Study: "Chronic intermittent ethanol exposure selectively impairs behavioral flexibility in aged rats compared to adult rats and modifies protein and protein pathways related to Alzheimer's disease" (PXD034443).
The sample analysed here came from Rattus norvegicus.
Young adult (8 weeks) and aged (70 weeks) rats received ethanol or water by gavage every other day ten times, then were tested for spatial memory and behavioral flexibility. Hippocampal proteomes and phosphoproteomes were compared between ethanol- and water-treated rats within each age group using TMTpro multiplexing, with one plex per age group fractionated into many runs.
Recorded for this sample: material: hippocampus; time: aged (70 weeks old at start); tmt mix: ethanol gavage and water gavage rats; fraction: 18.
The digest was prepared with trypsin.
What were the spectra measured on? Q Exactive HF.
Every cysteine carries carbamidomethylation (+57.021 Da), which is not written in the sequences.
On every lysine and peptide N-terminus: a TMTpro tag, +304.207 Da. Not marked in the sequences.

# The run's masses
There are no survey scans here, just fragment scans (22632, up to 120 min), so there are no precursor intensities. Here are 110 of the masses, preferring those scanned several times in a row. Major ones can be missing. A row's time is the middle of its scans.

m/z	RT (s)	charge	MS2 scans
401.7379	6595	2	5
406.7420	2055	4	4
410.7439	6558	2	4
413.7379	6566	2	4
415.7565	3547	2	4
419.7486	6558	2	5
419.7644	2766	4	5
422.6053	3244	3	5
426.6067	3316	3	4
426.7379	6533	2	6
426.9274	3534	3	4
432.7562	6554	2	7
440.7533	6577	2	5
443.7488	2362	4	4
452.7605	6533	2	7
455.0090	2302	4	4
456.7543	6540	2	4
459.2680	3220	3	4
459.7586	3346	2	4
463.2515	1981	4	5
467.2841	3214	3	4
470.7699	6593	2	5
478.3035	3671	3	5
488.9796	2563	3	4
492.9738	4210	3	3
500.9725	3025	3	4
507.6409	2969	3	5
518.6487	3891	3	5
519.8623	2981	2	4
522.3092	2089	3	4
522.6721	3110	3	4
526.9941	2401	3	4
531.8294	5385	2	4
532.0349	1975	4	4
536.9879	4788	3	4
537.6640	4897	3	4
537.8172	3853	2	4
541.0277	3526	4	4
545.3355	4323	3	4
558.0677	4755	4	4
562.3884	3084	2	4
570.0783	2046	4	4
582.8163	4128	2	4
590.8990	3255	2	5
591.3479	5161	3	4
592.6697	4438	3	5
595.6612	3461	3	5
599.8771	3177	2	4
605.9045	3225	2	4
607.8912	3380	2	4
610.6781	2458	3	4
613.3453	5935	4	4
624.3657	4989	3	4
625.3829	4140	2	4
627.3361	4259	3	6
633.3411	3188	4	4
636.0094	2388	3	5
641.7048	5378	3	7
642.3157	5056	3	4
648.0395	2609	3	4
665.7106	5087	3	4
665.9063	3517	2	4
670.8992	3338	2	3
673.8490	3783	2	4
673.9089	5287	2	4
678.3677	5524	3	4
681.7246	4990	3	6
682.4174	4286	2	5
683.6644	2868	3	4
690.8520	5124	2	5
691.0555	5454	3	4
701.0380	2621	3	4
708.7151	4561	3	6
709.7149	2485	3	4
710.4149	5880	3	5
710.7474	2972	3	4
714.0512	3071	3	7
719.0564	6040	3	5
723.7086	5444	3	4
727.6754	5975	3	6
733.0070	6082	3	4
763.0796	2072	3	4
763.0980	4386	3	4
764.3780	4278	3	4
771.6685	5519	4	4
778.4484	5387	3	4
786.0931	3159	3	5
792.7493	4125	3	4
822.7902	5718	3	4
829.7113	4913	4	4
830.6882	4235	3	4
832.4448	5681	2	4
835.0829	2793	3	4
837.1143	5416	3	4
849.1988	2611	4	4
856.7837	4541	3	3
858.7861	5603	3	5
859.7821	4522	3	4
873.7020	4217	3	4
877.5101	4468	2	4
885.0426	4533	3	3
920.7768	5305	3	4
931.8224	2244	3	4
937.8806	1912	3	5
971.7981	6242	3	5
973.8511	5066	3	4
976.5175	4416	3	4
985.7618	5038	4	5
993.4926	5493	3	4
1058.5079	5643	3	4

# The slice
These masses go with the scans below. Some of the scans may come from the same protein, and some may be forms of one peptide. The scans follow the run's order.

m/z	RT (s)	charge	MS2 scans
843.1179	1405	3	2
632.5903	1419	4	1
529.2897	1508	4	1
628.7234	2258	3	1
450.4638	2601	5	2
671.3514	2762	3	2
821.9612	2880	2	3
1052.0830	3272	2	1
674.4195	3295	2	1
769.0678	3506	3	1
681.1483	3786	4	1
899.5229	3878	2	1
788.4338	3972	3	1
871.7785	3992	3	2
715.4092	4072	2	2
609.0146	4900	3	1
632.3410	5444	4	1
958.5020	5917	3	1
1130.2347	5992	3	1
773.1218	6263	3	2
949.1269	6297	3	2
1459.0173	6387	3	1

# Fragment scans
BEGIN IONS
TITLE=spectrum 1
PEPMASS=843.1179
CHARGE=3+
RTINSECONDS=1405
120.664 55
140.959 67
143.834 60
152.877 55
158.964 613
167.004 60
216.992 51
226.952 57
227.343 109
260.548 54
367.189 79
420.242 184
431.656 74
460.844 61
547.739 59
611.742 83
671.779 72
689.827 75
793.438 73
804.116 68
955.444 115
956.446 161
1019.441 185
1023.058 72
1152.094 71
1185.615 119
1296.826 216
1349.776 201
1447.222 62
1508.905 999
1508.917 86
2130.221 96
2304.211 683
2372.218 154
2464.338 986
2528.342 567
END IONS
What each peak is: 1296.826 [y6], 1508.905 [y8], 420.242 [b1], 1019.441 [b6], 955.444 [b6-CH4SO]
Peptide: DHAM[Oxidation]EDPDKKGEAR (tentative, 60%)

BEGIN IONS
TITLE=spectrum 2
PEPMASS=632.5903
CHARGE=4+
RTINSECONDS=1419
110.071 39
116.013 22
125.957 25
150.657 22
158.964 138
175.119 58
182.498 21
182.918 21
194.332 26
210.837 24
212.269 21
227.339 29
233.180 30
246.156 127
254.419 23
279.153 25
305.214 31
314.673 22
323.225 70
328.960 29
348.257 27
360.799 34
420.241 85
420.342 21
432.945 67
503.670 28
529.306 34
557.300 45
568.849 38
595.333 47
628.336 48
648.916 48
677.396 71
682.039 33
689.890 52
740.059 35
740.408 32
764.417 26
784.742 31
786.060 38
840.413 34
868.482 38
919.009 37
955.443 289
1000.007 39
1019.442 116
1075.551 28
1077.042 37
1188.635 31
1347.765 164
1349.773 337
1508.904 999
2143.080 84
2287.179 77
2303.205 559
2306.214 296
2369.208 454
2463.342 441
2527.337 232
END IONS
What each peak is: 175.119 [y1], 246.156 [y2], 648.916 [y6++], 432.945 [y6+++], 1508.904 [y8], 420.241 [b1], 557.300 [b2], 279.153 [b2++], 628.336 [b3], 314.673 [b3++], 1019.442 [b6], 868.482 [y10-NH3++], 840.413 [b5-CH4SO], 955.443 [b6-CH4SO], 529.306 [a2], 2527.337 [precursor], 110.071 [immonium H], 305.214 [tag ion]
Peptide: DHAM[Oxidation]EDPDKKGEAR (confident, 99%)

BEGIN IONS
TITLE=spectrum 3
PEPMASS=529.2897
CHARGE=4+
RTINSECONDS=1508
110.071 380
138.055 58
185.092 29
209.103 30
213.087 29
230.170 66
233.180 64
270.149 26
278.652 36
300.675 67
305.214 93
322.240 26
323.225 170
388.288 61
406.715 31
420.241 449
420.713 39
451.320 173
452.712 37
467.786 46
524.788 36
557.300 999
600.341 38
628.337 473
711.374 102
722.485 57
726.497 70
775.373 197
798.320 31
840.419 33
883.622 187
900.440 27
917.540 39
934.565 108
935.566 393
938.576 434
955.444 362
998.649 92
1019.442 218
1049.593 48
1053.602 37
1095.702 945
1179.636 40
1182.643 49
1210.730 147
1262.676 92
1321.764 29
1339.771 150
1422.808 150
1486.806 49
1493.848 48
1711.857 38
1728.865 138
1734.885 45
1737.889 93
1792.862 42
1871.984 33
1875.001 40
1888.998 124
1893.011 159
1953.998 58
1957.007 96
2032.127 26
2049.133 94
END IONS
Against scan 2, the neutral mass is about 413.20 Da lighter. Recurring here: scan 2's b1, b2, b3 and b6. Moved by the same mass: scan 2's y8 to 1095.702 (y4 here).
What each peak is: 451.320 [y1], 883.622 [y2], 998.649 [y3], 1095.702 [y4], 1210.730 [y5], 1339.771 [y6], 1486.806 [y7], 420.241 [b1], 557.300 [b2], 628.337 [b3], 775.373 [b4], 452.712 [b5++], 1019.442 [b6], 1321.764 [y6-H2O], 1422.808 [y7-CH4SO], 1493.848 [y8-CH4SO], 270.149 [b2-H2O++], 711.374 [b4-CH4SO], 840.419 [b5-CH4SO], 955.444 [b6-CH4SO], 600.341 [a3], 524.788 [precursor-H2O++++], 185.092 [internal DP-CO], 209.103 [internal HA], 213.087 [internal DP], 110.071 [immonium H], 305.214 [tag ion]
Peptide: DHAM[Oxidation]EDPDKK (confident, 99%)

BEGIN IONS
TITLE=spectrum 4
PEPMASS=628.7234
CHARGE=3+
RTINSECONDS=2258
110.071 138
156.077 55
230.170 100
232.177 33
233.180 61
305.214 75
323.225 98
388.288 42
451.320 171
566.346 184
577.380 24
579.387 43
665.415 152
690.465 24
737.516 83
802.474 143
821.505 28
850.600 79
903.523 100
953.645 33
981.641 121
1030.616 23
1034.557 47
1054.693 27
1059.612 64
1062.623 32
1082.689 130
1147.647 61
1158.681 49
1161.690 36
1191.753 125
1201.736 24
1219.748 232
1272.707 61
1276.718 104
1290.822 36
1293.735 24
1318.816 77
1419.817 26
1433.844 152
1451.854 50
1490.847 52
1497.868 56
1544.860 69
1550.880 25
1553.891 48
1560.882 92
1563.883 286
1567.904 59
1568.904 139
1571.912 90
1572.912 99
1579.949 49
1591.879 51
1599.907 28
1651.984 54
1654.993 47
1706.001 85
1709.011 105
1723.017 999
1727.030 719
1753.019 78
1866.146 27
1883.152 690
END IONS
What each peak is: 451.320 [y1], 566.346 [y2], 665.415 [y3], 802.474 [y4], 903.523 [y5], 1034.557 [y6], 1147.647 [y7], 737.516 [b1], 850.600 [b2], 981.641 [b3], 1082.689 [b4], 1219.748 [b5], 1318.816 [b6], 1433.844 [b7], 1201.736 [b5-H2O], 953.645 [a3], 1054.693 [a4], 1191.753 [a5], 1290.822 [a6], 110.071 [immonium H], 305.214 [tag ion]
Peptide: KLMTHVDK (confident, 99%)

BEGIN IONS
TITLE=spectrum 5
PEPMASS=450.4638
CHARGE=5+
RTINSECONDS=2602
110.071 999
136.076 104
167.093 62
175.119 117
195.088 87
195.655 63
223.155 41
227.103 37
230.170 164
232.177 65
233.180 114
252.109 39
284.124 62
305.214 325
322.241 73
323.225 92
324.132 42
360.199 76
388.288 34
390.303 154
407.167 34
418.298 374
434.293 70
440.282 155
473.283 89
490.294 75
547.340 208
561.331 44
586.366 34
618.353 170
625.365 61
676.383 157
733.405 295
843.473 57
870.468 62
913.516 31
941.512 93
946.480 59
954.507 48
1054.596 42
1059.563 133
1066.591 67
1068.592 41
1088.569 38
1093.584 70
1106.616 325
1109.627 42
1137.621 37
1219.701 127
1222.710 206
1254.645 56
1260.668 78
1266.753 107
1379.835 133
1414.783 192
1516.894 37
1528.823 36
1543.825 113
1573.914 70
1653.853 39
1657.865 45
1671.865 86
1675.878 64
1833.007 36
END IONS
What each peak is: 175.119 [y1], 490.294 [y4], 618.353 [y5], 360.199 [y6++], 1379.835 [y9], 418.298 [b1], 390.303 [a1], 136.076 [immonium Y], 305.214 [tag ion]
Peptide: LYWTDIKTQTITR via the M+1 peak (leaning, 65%); or IEQPLRTGVQVARASYR (doubtful, 10%)

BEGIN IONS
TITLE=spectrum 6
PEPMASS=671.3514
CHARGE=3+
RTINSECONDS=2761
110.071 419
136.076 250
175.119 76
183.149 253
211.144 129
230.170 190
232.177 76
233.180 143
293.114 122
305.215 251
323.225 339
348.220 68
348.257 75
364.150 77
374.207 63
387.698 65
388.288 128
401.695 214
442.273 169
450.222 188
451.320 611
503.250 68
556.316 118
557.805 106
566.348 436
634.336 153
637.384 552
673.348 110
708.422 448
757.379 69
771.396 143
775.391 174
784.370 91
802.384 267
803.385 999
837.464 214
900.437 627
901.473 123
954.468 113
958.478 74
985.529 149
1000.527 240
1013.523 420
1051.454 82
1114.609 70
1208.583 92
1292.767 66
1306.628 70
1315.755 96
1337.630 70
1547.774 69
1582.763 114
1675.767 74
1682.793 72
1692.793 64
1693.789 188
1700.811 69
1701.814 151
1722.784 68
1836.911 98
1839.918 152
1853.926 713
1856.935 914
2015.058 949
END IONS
What each peak is: 451.320 [y1], 566.348 [y2], 637.384 [y3], 708.422 [y4], 837.464 [y5], 1000.527 [y6], 442.273 [b1], 556.316 [b2], 802.384 [b4], 401.695 [b4++], 450.222 [b5++], 784.370 [b4-H2O], 364.150 [internal YEA], 374.207 [internal PIY], 503.250 [internal PIYE], 110.071 [immonium H], 136.076 [immonium Y], 305.215 [tag ion]
Peptide: HNDMPIYEAADK (confident, 99%)

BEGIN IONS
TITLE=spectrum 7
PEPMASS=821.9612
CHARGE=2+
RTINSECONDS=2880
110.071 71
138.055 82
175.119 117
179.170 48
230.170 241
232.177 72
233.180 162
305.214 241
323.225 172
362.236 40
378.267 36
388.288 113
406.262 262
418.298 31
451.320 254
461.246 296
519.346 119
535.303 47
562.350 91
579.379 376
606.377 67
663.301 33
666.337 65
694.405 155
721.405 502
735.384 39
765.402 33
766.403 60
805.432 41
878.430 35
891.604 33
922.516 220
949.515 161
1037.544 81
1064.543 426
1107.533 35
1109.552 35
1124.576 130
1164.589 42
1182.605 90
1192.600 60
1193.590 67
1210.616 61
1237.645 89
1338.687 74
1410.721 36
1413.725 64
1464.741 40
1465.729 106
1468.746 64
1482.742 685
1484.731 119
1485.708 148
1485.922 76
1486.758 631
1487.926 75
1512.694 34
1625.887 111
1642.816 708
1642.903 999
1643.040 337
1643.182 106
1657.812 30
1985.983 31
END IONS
What each peak is: 451.320 [y1], 579.379 [y2], 694.405 [y3], 922.516 [y5], 1037.544 [y6], 1124.576 [y7], 406.262 [b1], 519.346 [b2], 606.377 [b3], 721.405 [b4], 949.515 [b6], 1064.543 [b7], 1192.600 [b8], 562.350 [y2-NH3], 805.432 [y4-H2O], 378.267 [a1], 305.214 [tag ion]
Peptide: TLSDVEDQK (confident, 99%)

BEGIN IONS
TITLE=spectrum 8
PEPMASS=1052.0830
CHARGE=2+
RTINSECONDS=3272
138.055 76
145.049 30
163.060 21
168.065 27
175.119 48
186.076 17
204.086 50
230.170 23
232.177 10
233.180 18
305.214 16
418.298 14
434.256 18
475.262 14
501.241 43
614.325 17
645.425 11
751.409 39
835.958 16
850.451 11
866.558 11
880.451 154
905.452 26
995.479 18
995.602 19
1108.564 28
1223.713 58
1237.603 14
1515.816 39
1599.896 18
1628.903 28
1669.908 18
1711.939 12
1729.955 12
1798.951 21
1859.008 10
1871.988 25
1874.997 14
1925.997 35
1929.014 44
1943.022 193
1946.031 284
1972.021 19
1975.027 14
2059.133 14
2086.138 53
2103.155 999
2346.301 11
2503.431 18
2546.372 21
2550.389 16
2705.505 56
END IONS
What each peak is: 175.119 [y1], 475.262 [y4], 751.409 [y6], 880.451 [y7], 995.479 [y8], 1108.564 [y9], 1237.603 [y10], 1669.908 [y11], 434.256 [b1], 866.558 [b2], 995.602 [b3], 1223.713 [b5], 1515.816 [b7], 1628.903 [b8], 1729.955 [b9], 1711.939 [b9-H2O], 2103.155 [precursor], 305.214 [tag ion]
Peptide: EKEIDEYITQAR (confident, 99%)

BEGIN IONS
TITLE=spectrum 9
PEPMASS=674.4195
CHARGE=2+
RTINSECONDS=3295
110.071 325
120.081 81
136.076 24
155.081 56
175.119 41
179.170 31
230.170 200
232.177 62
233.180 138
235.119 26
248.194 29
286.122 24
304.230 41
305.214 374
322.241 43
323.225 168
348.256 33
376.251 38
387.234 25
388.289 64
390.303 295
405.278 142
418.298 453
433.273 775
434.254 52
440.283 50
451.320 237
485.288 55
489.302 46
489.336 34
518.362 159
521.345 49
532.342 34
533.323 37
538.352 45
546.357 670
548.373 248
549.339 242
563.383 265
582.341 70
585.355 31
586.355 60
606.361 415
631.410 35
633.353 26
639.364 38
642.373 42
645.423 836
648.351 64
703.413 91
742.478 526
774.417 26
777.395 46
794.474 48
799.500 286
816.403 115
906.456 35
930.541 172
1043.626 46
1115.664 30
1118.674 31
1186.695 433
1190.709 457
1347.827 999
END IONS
What each peak is: 451.320 [y1], 548.373 [y2], 645.423 [y3], 742.478 [y4], 799.500 [y5], 930.541 [y6], 418.298 [b1], 549.339 [b2], 606.361 [b3], 703.413 [b4], 390.303 [a1], 521.345 [a2], 1347.827 [precursor], 286.122 [internal MGP], 305.214 [tag ion]
Peptide: LMGPPPK (confident, 99%)

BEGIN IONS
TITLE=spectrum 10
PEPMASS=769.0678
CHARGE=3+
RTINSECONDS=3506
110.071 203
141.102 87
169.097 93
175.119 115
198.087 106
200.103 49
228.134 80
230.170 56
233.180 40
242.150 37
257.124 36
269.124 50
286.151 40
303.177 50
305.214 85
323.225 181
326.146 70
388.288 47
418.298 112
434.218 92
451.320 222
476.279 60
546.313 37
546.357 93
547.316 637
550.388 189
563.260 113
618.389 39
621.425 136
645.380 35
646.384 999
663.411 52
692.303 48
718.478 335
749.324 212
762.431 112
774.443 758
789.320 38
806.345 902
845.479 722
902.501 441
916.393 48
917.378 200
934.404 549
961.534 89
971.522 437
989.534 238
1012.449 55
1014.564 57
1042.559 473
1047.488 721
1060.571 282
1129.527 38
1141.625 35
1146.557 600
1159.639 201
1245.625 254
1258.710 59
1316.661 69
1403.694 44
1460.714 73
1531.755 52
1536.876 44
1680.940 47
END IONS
What each peak is: 175.119 [y1], 303.177 [y2], 434.218 [y3], 563.260 [y4], 692.303 [y5], 749.324 [y6], 806.345 [y7], 934.404 [y8], 1047.488 [y9], 1146.557 [y10], 1245.625 [y11], 1316.661 [y12], 1403.694 [y13], 1460.714 [y14], 1531.755 [y15], 476.279 [b2], 547.316 [b3], 646.384 [b4], 774.443 [b5], 845.479 [b6], 902.501 [b7], 989.534 [b8], 1060.571 [b9], 1159.639 [b10], 1258.710 [b11], 286.151 [y2-NH3], 789.320 [y7-NH3], 916.393 [y8-H2O], 917.378 [y8-NH3], 1129.527 [y10-NH3], 971.522 [b8-H2O], 1042.559 [b9-H2O], 1141.625 [b10-H2O], 618.389 [a4], 961.534 [a8], 200.103 [internal QA], 228.134 [internal VQ], 242.150 [internal LQ], 257.124 [internal QAG], 305.214 [tag ion]
Peptide: NGAVQAGSAVVLQGGEEMQR (confident, 99%)

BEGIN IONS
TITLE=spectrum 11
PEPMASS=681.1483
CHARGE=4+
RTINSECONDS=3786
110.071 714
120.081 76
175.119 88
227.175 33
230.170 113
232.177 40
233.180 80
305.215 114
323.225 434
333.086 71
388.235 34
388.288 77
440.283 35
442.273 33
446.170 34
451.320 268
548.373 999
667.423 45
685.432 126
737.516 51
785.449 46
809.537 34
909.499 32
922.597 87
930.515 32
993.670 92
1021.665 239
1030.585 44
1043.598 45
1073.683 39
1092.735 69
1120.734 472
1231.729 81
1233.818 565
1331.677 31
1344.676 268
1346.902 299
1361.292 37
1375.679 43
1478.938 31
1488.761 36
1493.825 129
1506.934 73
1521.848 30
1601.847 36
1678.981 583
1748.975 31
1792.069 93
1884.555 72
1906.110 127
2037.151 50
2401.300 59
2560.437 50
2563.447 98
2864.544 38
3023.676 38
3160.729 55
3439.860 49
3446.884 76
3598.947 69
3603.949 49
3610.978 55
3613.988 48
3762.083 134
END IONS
What each peak is: 451.320 [y1], 548.373 [y2], 685.432 [y3], 930.515 [y5], 1043.598 [y6], 1375.679 [y9], 1488.761 [y10], 1601.847 [y11], 737.516 [b1], 922.597 [b3], 1021.665 [b4], 1120.734 [b5], 1233.818 [b6], 1346.902 [b7], 1506.934 [b8], 1678.981 [b10], 1792.069 [b11], 1906.110 [b12], 2037.151 [b13], 667.423 [y3-H2O], 993.670 [a4], 1092.735 [a5], 1478.938 [a8], 1361.292 [precursor++], 227.175 [internal LL], 333.086 [internal CGD], 446.170 [internal LCGD], 110.071 [immonium H], 305.215 [tag ion]
Peptide: KANVVLLCGDLNMHPK (confident, 99%)

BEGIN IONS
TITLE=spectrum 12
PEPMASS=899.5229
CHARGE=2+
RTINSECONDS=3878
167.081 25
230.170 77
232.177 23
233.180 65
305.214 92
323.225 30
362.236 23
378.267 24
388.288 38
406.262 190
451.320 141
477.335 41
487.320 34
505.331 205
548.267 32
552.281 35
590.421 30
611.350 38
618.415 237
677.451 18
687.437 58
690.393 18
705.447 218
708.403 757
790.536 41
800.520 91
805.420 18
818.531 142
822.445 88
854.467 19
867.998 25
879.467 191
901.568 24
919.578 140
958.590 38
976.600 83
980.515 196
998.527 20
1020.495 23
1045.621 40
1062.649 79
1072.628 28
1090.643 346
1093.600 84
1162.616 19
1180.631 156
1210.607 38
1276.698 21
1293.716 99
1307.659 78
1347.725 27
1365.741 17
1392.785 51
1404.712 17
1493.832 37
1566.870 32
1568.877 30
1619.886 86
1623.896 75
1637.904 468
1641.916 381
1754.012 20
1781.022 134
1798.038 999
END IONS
What each peak is: 451.320 [y1], 611.350 [y2], 708.403 [y3], 822.445 [y4], 879.467 [y5], 980.515 [y6], 1093.600 [y7], 1180.631 [y8], 1293.716 [y9], 1392.785 [y10], 406.262 [b1], 505.331 [b2], 618.415 [b3], 705.447 [b4], 818.531 [b5], 919.578 [b6], 976.600 [b7], 1090.643 [b8], 1347.725 [b10], 690.393 [y3-H2O], 805.420 [y4-NH3], 1162.616 [y8-H2O], 1276.698 [y9-NH3], 487.320 [b2-H2O], 687.437 [b4-H2O], 800.520 [b5-H2O], 901.568 [b6-H2O], 958.590 [b7-H2O], 1072.628 [b8-H2O], 378.267 [a1], 477.335 [a2], 590.421 [a3], 677.451 [a4], 790.536 [a5], 1062.649 [a8], 1798.038 [precursor], 305.214 [tag ion]
Peptide: TVLSLTGNPCK (confident, 99%)

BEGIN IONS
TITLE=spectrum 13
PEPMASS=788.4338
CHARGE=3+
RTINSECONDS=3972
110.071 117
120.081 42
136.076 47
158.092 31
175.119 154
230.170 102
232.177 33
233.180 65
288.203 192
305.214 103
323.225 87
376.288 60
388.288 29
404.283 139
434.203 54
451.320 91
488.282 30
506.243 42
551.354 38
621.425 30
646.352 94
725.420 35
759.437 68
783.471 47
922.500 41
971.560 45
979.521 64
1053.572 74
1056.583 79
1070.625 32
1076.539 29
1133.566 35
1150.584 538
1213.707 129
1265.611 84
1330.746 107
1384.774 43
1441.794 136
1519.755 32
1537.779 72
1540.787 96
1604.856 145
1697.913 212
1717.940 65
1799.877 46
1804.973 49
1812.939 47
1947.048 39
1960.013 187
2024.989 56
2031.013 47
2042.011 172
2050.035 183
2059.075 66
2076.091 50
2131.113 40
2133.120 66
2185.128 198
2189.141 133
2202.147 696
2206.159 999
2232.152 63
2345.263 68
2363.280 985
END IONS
What each peak is: 175.119 [y1], 288.203 [y2], 488.282 [y4], 646.352 [y6], 759.437 [y7], 922.500 [y8], 979.521 [y9], 1150.584 [y11], 1265.611 [y12], 1697.913 [y13], 1812.939 [y14], 1960.013 [y15], 404.283 [b1], 551.354 [b2], 1213.707 [b5], 1384.774 [b7], 1441.794 [b8], 1604.856 [b9], 1717.940 [b10], 1804.973 [b11], 1947.048 [b13], 2076.091 [b14], 158.092 [y1-NH3], 1076.539 [y10-NH3], 1133.566 [y11-NH3], 2059.075 [b14-NH3], 376.288 [a1], 2363.280 [precursor], 120.081 [immonium F], 136.076 [immonium Y], 305.214 [tag ion]
Peptide: VFDKDGNGYISAAELR (confident, 99%)

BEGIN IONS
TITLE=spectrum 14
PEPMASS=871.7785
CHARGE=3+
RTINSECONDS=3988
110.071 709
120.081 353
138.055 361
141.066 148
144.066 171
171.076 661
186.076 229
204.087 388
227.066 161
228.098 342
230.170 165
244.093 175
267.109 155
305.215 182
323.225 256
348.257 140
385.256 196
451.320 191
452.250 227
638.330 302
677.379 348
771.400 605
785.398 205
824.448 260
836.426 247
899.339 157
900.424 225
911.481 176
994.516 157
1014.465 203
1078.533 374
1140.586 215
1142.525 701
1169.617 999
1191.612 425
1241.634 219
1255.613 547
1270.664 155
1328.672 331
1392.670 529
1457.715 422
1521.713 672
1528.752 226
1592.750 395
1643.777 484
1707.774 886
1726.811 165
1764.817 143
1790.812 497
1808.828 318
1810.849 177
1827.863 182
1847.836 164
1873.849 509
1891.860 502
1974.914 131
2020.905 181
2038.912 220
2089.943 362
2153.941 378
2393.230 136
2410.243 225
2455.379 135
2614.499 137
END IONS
What each peak is: none
Peptide: not identified

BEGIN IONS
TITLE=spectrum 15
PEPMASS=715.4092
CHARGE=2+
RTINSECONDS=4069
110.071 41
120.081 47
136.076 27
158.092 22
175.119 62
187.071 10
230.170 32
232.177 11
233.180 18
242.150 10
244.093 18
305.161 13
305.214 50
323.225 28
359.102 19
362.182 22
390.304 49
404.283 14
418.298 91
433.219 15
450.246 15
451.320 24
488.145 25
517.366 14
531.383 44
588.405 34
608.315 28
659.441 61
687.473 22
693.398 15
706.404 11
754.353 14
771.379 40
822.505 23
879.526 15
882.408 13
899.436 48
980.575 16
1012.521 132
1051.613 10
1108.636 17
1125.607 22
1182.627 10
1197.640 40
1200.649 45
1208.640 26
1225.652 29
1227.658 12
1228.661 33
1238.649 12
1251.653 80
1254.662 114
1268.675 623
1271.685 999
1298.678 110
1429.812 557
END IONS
What each peak is: 175.119 [y1], 450.246 [y4], 608.315 [y6], 771.379 [y7], 899.436 [y8], 1012.521 [y9], 418.298 [b1], 531.383 [b2], 659.441 [b3], 822.505 [b4], 879.526 [b5], 980.575 [b6], 1051.613 [b7], 1108.636 [b8], 158.092 [y1-NH3], 305.161 [y2-NH3], 362.182 [y3-NH3], 433.219 [y4-NH3], 754.353 [y7-NH3], 882.408 [y8-NH3], 390.304 [a1], 706.404 [precursor-H2O++], 1429.812 [precursor], 120.081 [immonium F], 136.076 [immonium Y], 305.214 [tag ion]
Peptide: ILQYGTAGFR (confident, 99%)

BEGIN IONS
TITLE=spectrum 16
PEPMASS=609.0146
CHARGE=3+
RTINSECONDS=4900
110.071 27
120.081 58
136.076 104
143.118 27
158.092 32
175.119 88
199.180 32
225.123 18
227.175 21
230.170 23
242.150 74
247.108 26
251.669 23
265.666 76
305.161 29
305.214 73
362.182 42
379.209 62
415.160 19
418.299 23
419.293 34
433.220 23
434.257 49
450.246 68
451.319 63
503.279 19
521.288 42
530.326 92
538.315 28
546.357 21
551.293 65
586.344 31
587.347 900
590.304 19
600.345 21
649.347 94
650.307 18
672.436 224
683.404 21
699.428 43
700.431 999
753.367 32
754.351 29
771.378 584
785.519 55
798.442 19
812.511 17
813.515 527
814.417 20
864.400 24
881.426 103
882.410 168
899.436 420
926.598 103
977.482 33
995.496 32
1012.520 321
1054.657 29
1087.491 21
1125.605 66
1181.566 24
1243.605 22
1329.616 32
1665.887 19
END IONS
Compared with scan 15, the neutral mass is about 395.22 Da heavier. The peaks in common include that scan's y1, y4, y7, y8 and y9. Shifted by that mass: that scan's b1 to 813.515 (b5 here), b2 to 926.598 (b6 here), b3 to 1054.657 (b7 here).
What each peak is: 175.119 [y1], 379.209 [y3], 450.246 [y4], 551.293 [y5], 771.378 [y7], 899.436 [y8], 1012.520 [y9], 1125.605 [y10], 530.326 [b2], 587.347 [b3], 700.431 [b4], 813.515 [b5], 926.598 [b6], 1054.657 [b7], 158.092 [y1-NH3], 305.161 [y2-NH3], 362.182 [y3-NH3], 433.220 [y4-NH3], 590.304 [y6-H2O], 753.367 [y7-H2O], 754.351 [y7-NH3], 881.426 [y8-H2O], 882.410 [y8-NH3], 995.496 [y9-NH3], 683.404 [b4-NH3], 672.436 [a4], 785.519 [a5], 199.180 [internal LI-CO], 227.175 [internal LI], 242.150 [internal LQ], 120.081 [immonium F], 136.076 [immonium Y], 305.214 [tag ion]
Peptide: PQGLILQYGTAGFR (confident, 99%)

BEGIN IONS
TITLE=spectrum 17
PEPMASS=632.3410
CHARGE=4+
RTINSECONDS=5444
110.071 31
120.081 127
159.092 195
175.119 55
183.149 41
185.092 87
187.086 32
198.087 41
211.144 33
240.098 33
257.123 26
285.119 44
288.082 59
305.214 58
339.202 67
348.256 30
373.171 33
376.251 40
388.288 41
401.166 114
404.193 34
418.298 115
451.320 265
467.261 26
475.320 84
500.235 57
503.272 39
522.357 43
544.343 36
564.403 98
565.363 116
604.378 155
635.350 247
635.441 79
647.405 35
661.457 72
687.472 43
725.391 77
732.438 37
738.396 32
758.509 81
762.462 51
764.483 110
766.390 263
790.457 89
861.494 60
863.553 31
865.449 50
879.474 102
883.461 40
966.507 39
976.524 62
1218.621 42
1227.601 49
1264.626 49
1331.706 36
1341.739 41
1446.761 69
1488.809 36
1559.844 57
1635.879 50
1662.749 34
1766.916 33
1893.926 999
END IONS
What each peak is: 451.320 [y1], 565.363 [y2], 725.391 [y3], 883.461 [y5], 418.298 [b1], 604.378 [b2], 790.457 [b3], 861.494 [b4], 976.524 [b5], 1218.621 [b7], 1331.706 [b8], 865.449 [y5-H2O], 762.462 [a3], 159.092 [immonium W], 305.214 [tag ion]
Peptide: LWWADQNLAQLGTCNK (confident, 99%)

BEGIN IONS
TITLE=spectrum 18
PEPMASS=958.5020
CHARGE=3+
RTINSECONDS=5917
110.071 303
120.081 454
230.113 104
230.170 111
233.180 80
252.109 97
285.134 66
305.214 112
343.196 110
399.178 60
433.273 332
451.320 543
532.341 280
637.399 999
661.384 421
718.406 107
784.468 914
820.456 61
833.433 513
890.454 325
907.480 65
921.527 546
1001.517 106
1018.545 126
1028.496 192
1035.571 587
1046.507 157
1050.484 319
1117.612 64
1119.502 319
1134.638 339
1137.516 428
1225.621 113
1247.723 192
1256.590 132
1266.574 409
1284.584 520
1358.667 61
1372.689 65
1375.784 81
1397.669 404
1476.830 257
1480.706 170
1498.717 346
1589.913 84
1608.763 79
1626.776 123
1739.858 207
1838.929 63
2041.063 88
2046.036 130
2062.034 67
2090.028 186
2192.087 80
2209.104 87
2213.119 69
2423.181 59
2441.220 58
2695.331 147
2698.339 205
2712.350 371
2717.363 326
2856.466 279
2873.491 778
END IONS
What each peak is: 451.320 [y1], 637.399 [y2], 784.468 [y3], 921.527 [y4], 1035.571 [y5], 1134.638 [y6], 1247.723 [y7], 1375.784 [y8], 1476.830 [y9], 1589.913 [y10], 2041.063 [y14], 2213.119 [y16], 2441.220 [y18], 433.273 [b1], 532.341 [b2], 661.384 [b3], 718.406 [b4], 833.433 [b5], 890.454 [b6], 1050.484 [b7], 1137.516 [b8], 1284.584 [b9], 1397.669 [b10], 1498.717 [b11], 1626.776 [b12], 1739.858 [b13], 1838.929 [b14], 2090.028 [b16], 2423.181 [b18], 1018.545 [y5-NH3], 1117.612 [y6-NH3], 1119.502 [b8-H2O], 1266.574 [b9-H2O], 1480.706 [b11-H2O], 1608.763 [b12-H2O], 1256.590 [a9], 2062.034 [a16], 2873.491 [precursor], 230.113 [internal TQ], 252.109 [internal NH], 285.134 [internal HF], 343.196 [internal ITQ], 399.178 [internal NHF], 110.071 [immonium H], 120.081 [immonium F], 305.214 [tag ion]
Peptide: QVEGDGCSFITQLVNHFWK (confident, 99%)

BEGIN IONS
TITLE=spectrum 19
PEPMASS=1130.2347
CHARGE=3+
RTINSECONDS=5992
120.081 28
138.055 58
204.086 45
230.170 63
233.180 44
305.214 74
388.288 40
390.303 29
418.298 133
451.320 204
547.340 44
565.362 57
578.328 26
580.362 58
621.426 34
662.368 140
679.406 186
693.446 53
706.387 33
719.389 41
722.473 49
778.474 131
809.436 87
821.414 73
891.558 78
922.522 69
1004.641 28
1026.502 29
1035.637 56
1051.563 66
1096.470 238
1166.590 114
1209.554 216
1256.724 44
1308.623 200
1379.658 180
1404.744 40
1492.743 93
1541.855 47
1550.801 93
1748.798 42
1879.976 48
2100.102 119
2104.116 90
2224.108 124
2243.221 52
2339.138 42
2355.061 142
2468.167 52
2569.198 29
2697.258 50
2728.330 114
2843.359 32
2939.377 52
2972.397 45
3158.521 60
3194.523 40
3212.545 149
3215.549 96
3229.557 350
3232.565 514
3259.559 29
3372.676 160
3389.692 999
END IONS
What each peak is: 451.320 [y1], 565.362 [y2], 679.406 [y3], 778.474 [y4], 891.558 [y5], 1004.641 [y6], 418.298 [b1], 578.328 [b2], 706.387 [b3], 821.414 [b4], 1096.470 [b6], 1209.554 [b7], 1308.623 [b8], 1379.658 [b9], 1492.743 [b10], 390.303 [a1], 305.214 [tag ion]
Peptide: ICQDCDLVALLEDDSGM[Oxidation]ELLVNNK (confident, 99%)

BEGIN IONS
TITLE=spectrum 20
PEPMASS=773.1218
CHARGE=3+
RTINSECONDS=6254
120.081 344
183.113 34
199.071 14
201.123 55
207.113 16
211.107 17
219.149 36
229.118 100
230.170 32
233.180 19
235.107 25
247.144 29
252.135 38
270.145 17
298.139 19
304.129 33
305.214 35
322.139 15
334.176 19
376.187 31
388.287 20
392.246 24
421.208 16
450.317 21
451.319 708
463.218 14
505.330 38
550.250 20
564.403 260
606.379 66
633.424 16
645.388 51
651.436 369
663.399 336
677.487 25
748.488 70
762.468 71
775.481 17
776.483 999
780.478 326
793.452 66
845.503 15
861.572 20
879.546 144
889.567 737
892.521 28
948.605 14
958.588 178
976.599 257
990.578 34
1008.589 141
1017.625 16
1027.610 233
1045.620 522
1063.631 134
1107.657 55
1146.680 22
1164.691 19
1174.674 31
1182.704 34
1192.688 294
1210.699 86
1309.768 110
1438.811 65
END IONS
What each peak is: 451.319 [y1], 564.403 [y2], 651.436 [y3], 780.478 [y4], 879.546 [y5], 1008.589 [y6], 1107.657 [y7], 392.246 [b1], 505.330 [b2], 606.379 [b3], 663.399 [b4], 776.483 [b5], 889.567 [b6], 976.599 [b7], 1063.631 [b8], 1210.699 [b9], 1309.768 [b10], 1438.811 [b11], 633.424 [y3-H2O], 762.468 [y4-H2O], 990.578 [y6-H2O], 645.388 [b4-H2O], 958.588 [b7-H2O], 1045.620 [b8-H2O], 1192.688 [b9-H2O], 748.488 [a5], 861.572 [a6], 948.605 [a7], 1182.704 [a9], 183.113 [internal LS-H2O], 201.123 [internal LS], 207.113 [internal SF-CO], 211.107 [internal VE-H2O], 219.149 [internal FV-CO], 229.118 [internal VE], 235.107 [internal SF], 247.144 [internal FV], 304.129 [internal SSF-H2O], 322.139 [internal SSF], 334.176 [internal SFV], 376.187 [internal FVE], 421.208 [internal SSFV], 463.218 [internal SFVE], 120.081 [immonium F], 305.214 [tag ion]
Peptide: SLTGLLSSFVEVESIK (confident, 99%)

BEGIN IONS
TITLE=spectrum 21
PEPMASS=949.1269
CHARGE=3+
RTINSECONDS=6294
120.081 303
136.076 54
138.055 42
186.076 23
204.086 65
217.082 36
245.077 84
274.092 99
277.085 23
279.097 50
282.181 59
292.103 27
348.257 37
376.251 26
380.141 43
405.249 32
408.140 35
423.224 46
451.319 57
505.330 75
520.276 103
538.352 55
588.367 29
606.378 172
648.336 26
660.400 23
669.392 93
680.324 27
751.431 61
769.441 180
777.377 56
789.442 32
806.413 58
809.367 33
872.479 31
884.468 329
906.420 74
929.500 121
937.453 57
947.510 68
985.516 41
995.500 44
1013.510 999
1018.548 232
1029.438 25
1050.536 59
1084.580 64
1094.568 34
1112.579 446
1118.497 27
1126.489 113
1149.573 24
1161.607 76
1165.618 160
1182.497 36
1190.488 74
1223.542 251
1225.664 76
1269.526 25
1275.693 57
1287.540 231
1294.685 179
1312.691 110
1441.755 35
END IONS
What each peak is: 1190.488 [y10], 1287.540 [y11], 505.330 [b2], 606.378 [b3], 769.441 [b4], 884.468 [b5], 1013.510 [b6], 1112.579 [b7], 1225.664 [b8], 1312.691 [b9], 217.082 [y2-H2O], 1029.438 [y9-CH4SO], 1126.489 [y10-CH4SO], 1223.542 [y11-CH4SO], 1269.526 [y11-H2O], 588.367 [b3-H2O], 751.431 [b4-H2O], 995.500 [b6-H2O], 1094.568 [b7-H2O], 1294.685 [b9-H2O], 1441.755 [b10-H2O], 985.516 [a6], 1084.580 [a7], 245.077 [internal DE], 277.085 [internal EM[Oxidation]], 279.097 [internal YD], 405.249 [internal PPPL], 408.140 [internal YDE], 423.224 [internal PPLD], 520.276 [internal PPPLD], 648.336 [internal PPPLDQ], 680.324 [internal PPLDQE], 120.081 [immonium F], 136.076 [immonium Y]
Peptide: SLTYDEVISFVPPPLDQEEM[Oxidation]ES (fairly confident, 90%)

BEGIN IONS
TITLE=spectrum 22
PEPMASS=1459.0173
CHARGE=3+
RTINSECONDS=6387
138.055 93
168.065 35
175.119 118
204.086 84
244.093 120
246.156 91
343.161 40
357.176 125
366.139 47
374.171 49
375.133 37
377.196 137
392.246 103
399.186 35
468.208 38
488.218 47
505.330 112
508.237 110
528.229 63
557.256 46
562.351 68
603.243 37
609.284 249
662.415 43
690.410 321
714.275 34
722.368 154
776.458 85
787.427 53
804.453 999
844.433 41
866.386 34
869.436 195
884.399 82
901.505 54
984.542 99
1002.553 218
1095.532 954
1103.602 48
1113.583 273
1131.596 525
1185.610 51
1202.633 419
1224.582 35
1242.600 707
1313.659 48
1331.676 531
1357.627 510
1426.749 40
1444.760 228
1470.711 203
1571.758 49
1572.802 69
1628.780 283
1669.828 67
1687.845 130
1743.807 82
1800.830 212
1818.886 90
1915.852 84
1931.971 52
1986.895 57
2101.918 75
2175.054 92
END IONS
What each peak is: 175.119 [y1], 246.156 [y2], 377.196 [y3], 508.237 [y4], 609.284 [y5], 722.368 [y6], 869.436 [y7], 1095.532 [y9], 1242.600 [y10], 1357.627 [y11], 1470.711 [y12], 1571.758 [y13], 1628.780 [y14], 1743.807 [y15], 1800.830 [y16], 1915.852 [y17], 1986.895 [y18], 2101.918 [y19], 392.246 [b1], 505.330 [b2], 562.351 [b3], 690.410 [b4], 804.453 [b5], 901.505 [b6], 1002.553 [b7], 1131.596 [b8], 1202.633 [b9], 1331.676 [b10], 1444.760 [b11], 1687.845 [b13], 1818.886 [b14], 1931.971 [b15], 2175.054 [b17], 1224.582 [y10-H2O], 787.427 [b5-NH3], 984.542 [b7-H2O], 1113.583 [b8-H2O], 1185.610 [b9-NH3], 1313.659 [b10-H2O], 1426.749 [b11-H2O], 1669.828 [b13-H2O], 662.415 [a4], 776.458 [a5], 1103.602 [a8], 244.093 [internal QD], 343.161 [internal NEV], 357.176 [internal LQD], 374.171 [internal FPE], 375.133 [internal QDM], 399.186 [internal PTEA], 488.218 [internal LQDM], 528.229 [internal PTEAE]
Peptide: SLGQNPTEAELQDMINEVDADGN[Deamidated]GTIDFPEFLTMMAR (confident, 99%)

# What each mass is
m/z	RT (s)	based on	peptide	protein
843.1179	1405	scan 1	DHAM[Oxidation]EDPDKKGEAR (uncertain)	Ube2o, if the peptide is right
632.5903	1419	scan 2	DHAM[Oxidation]EDPDKKGEAR	Ube2o
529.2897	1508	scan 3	DHAM[Oxidation]EDPDKK	Ube2o
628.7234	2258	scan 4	KLMTHVDK	Ap3d1
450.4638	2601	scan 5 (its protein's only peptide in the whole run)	LYWTDIKTQTITR via the M+1 peak (uncertain)	Lrp1b, if the peptide is right (rests on one peptide)
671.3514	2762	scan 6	HNDMPIYEAADK	Ubr4
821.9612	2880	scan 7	TLSDVEDQK	Ubr4
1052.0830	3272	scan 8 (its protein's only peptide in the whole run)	EKEIDEYITQAR	Reep2 (rests on one peptide)
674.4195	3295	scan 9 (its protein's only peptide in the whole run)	LMGPPPK	Dgkb (rests on one peptide)
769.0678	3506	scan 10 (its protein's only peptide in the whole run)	NGAVQAGSAVVLQGGEEMQR	Pepd (rests on one peptide)
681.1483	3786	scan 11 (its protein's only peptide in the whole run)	KANVVLLCGDLNMHPK	Smpd2 (rests on one peptide)
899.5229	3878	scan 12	TVLSLTGNPCK	Ubr4
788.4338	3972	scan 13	VFDKDGNGYISAAELR	Calm1
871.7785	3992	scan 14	unlabelled	-
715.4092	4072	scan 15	ILQYGTAGFR	Pgm3
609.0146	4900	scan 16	PQGLILQYGTAGFR	Pgm3
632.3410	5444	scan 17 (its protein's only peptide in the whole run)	LWWADQNLAQLGTCNK	Lrp1b (rests on one peptide)
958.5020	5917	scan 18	QVEGDGCSFITQLVNHFWK	Ubr4
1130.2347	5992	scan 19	ICQDCDLVALLEDDSGM[Oxidation]ELLVNNK	Ubr4
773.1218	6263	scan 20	SLTGLLSSFVEVESIK	Ubr4
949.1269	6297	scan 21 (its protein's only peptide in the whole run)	SLTYDEVISFVPPPLDQEEM[Oxidation]ES	Mapk14 (rests on one peptide)
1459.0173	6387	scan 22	SLGQNPTEAELQDMINEVDADGN[Deamidated]GTIDFPEFLTMMAR	Calm1

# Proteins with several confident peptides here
- Scans 2 and 3: 2 peptides of (E3-independent) E2 ubiquitin-conjugating enzyme (Ube2o, A0A8I6A0W6). These scans cover residues 407-420 of its 1291 residues. Scan 1 may belong here too.
- Scans 6, 7, 12, 18, 19 and 20: 6 peptides of E3 ubiquitin-protein ligase UBR4 (Ubr4, Q2TL32). These scans cover residues 166-174, 1953-1963, 2613-2631, 4251-4266, 4401-4424 and 5140-5151 of its 5194 residues.
- Scans 13 and 22: 2 peptides of Calmodulin-1 (Calm1, P0DP29). These scans cover residues 39-75 and 92-107 of its 149 residues.
- Scans 15 and 16: 2 peptides of Phosphoacetylglucosamine mutase (Pgm3, A6I1U8). These scans cover residues 16-29 of its 552 residues.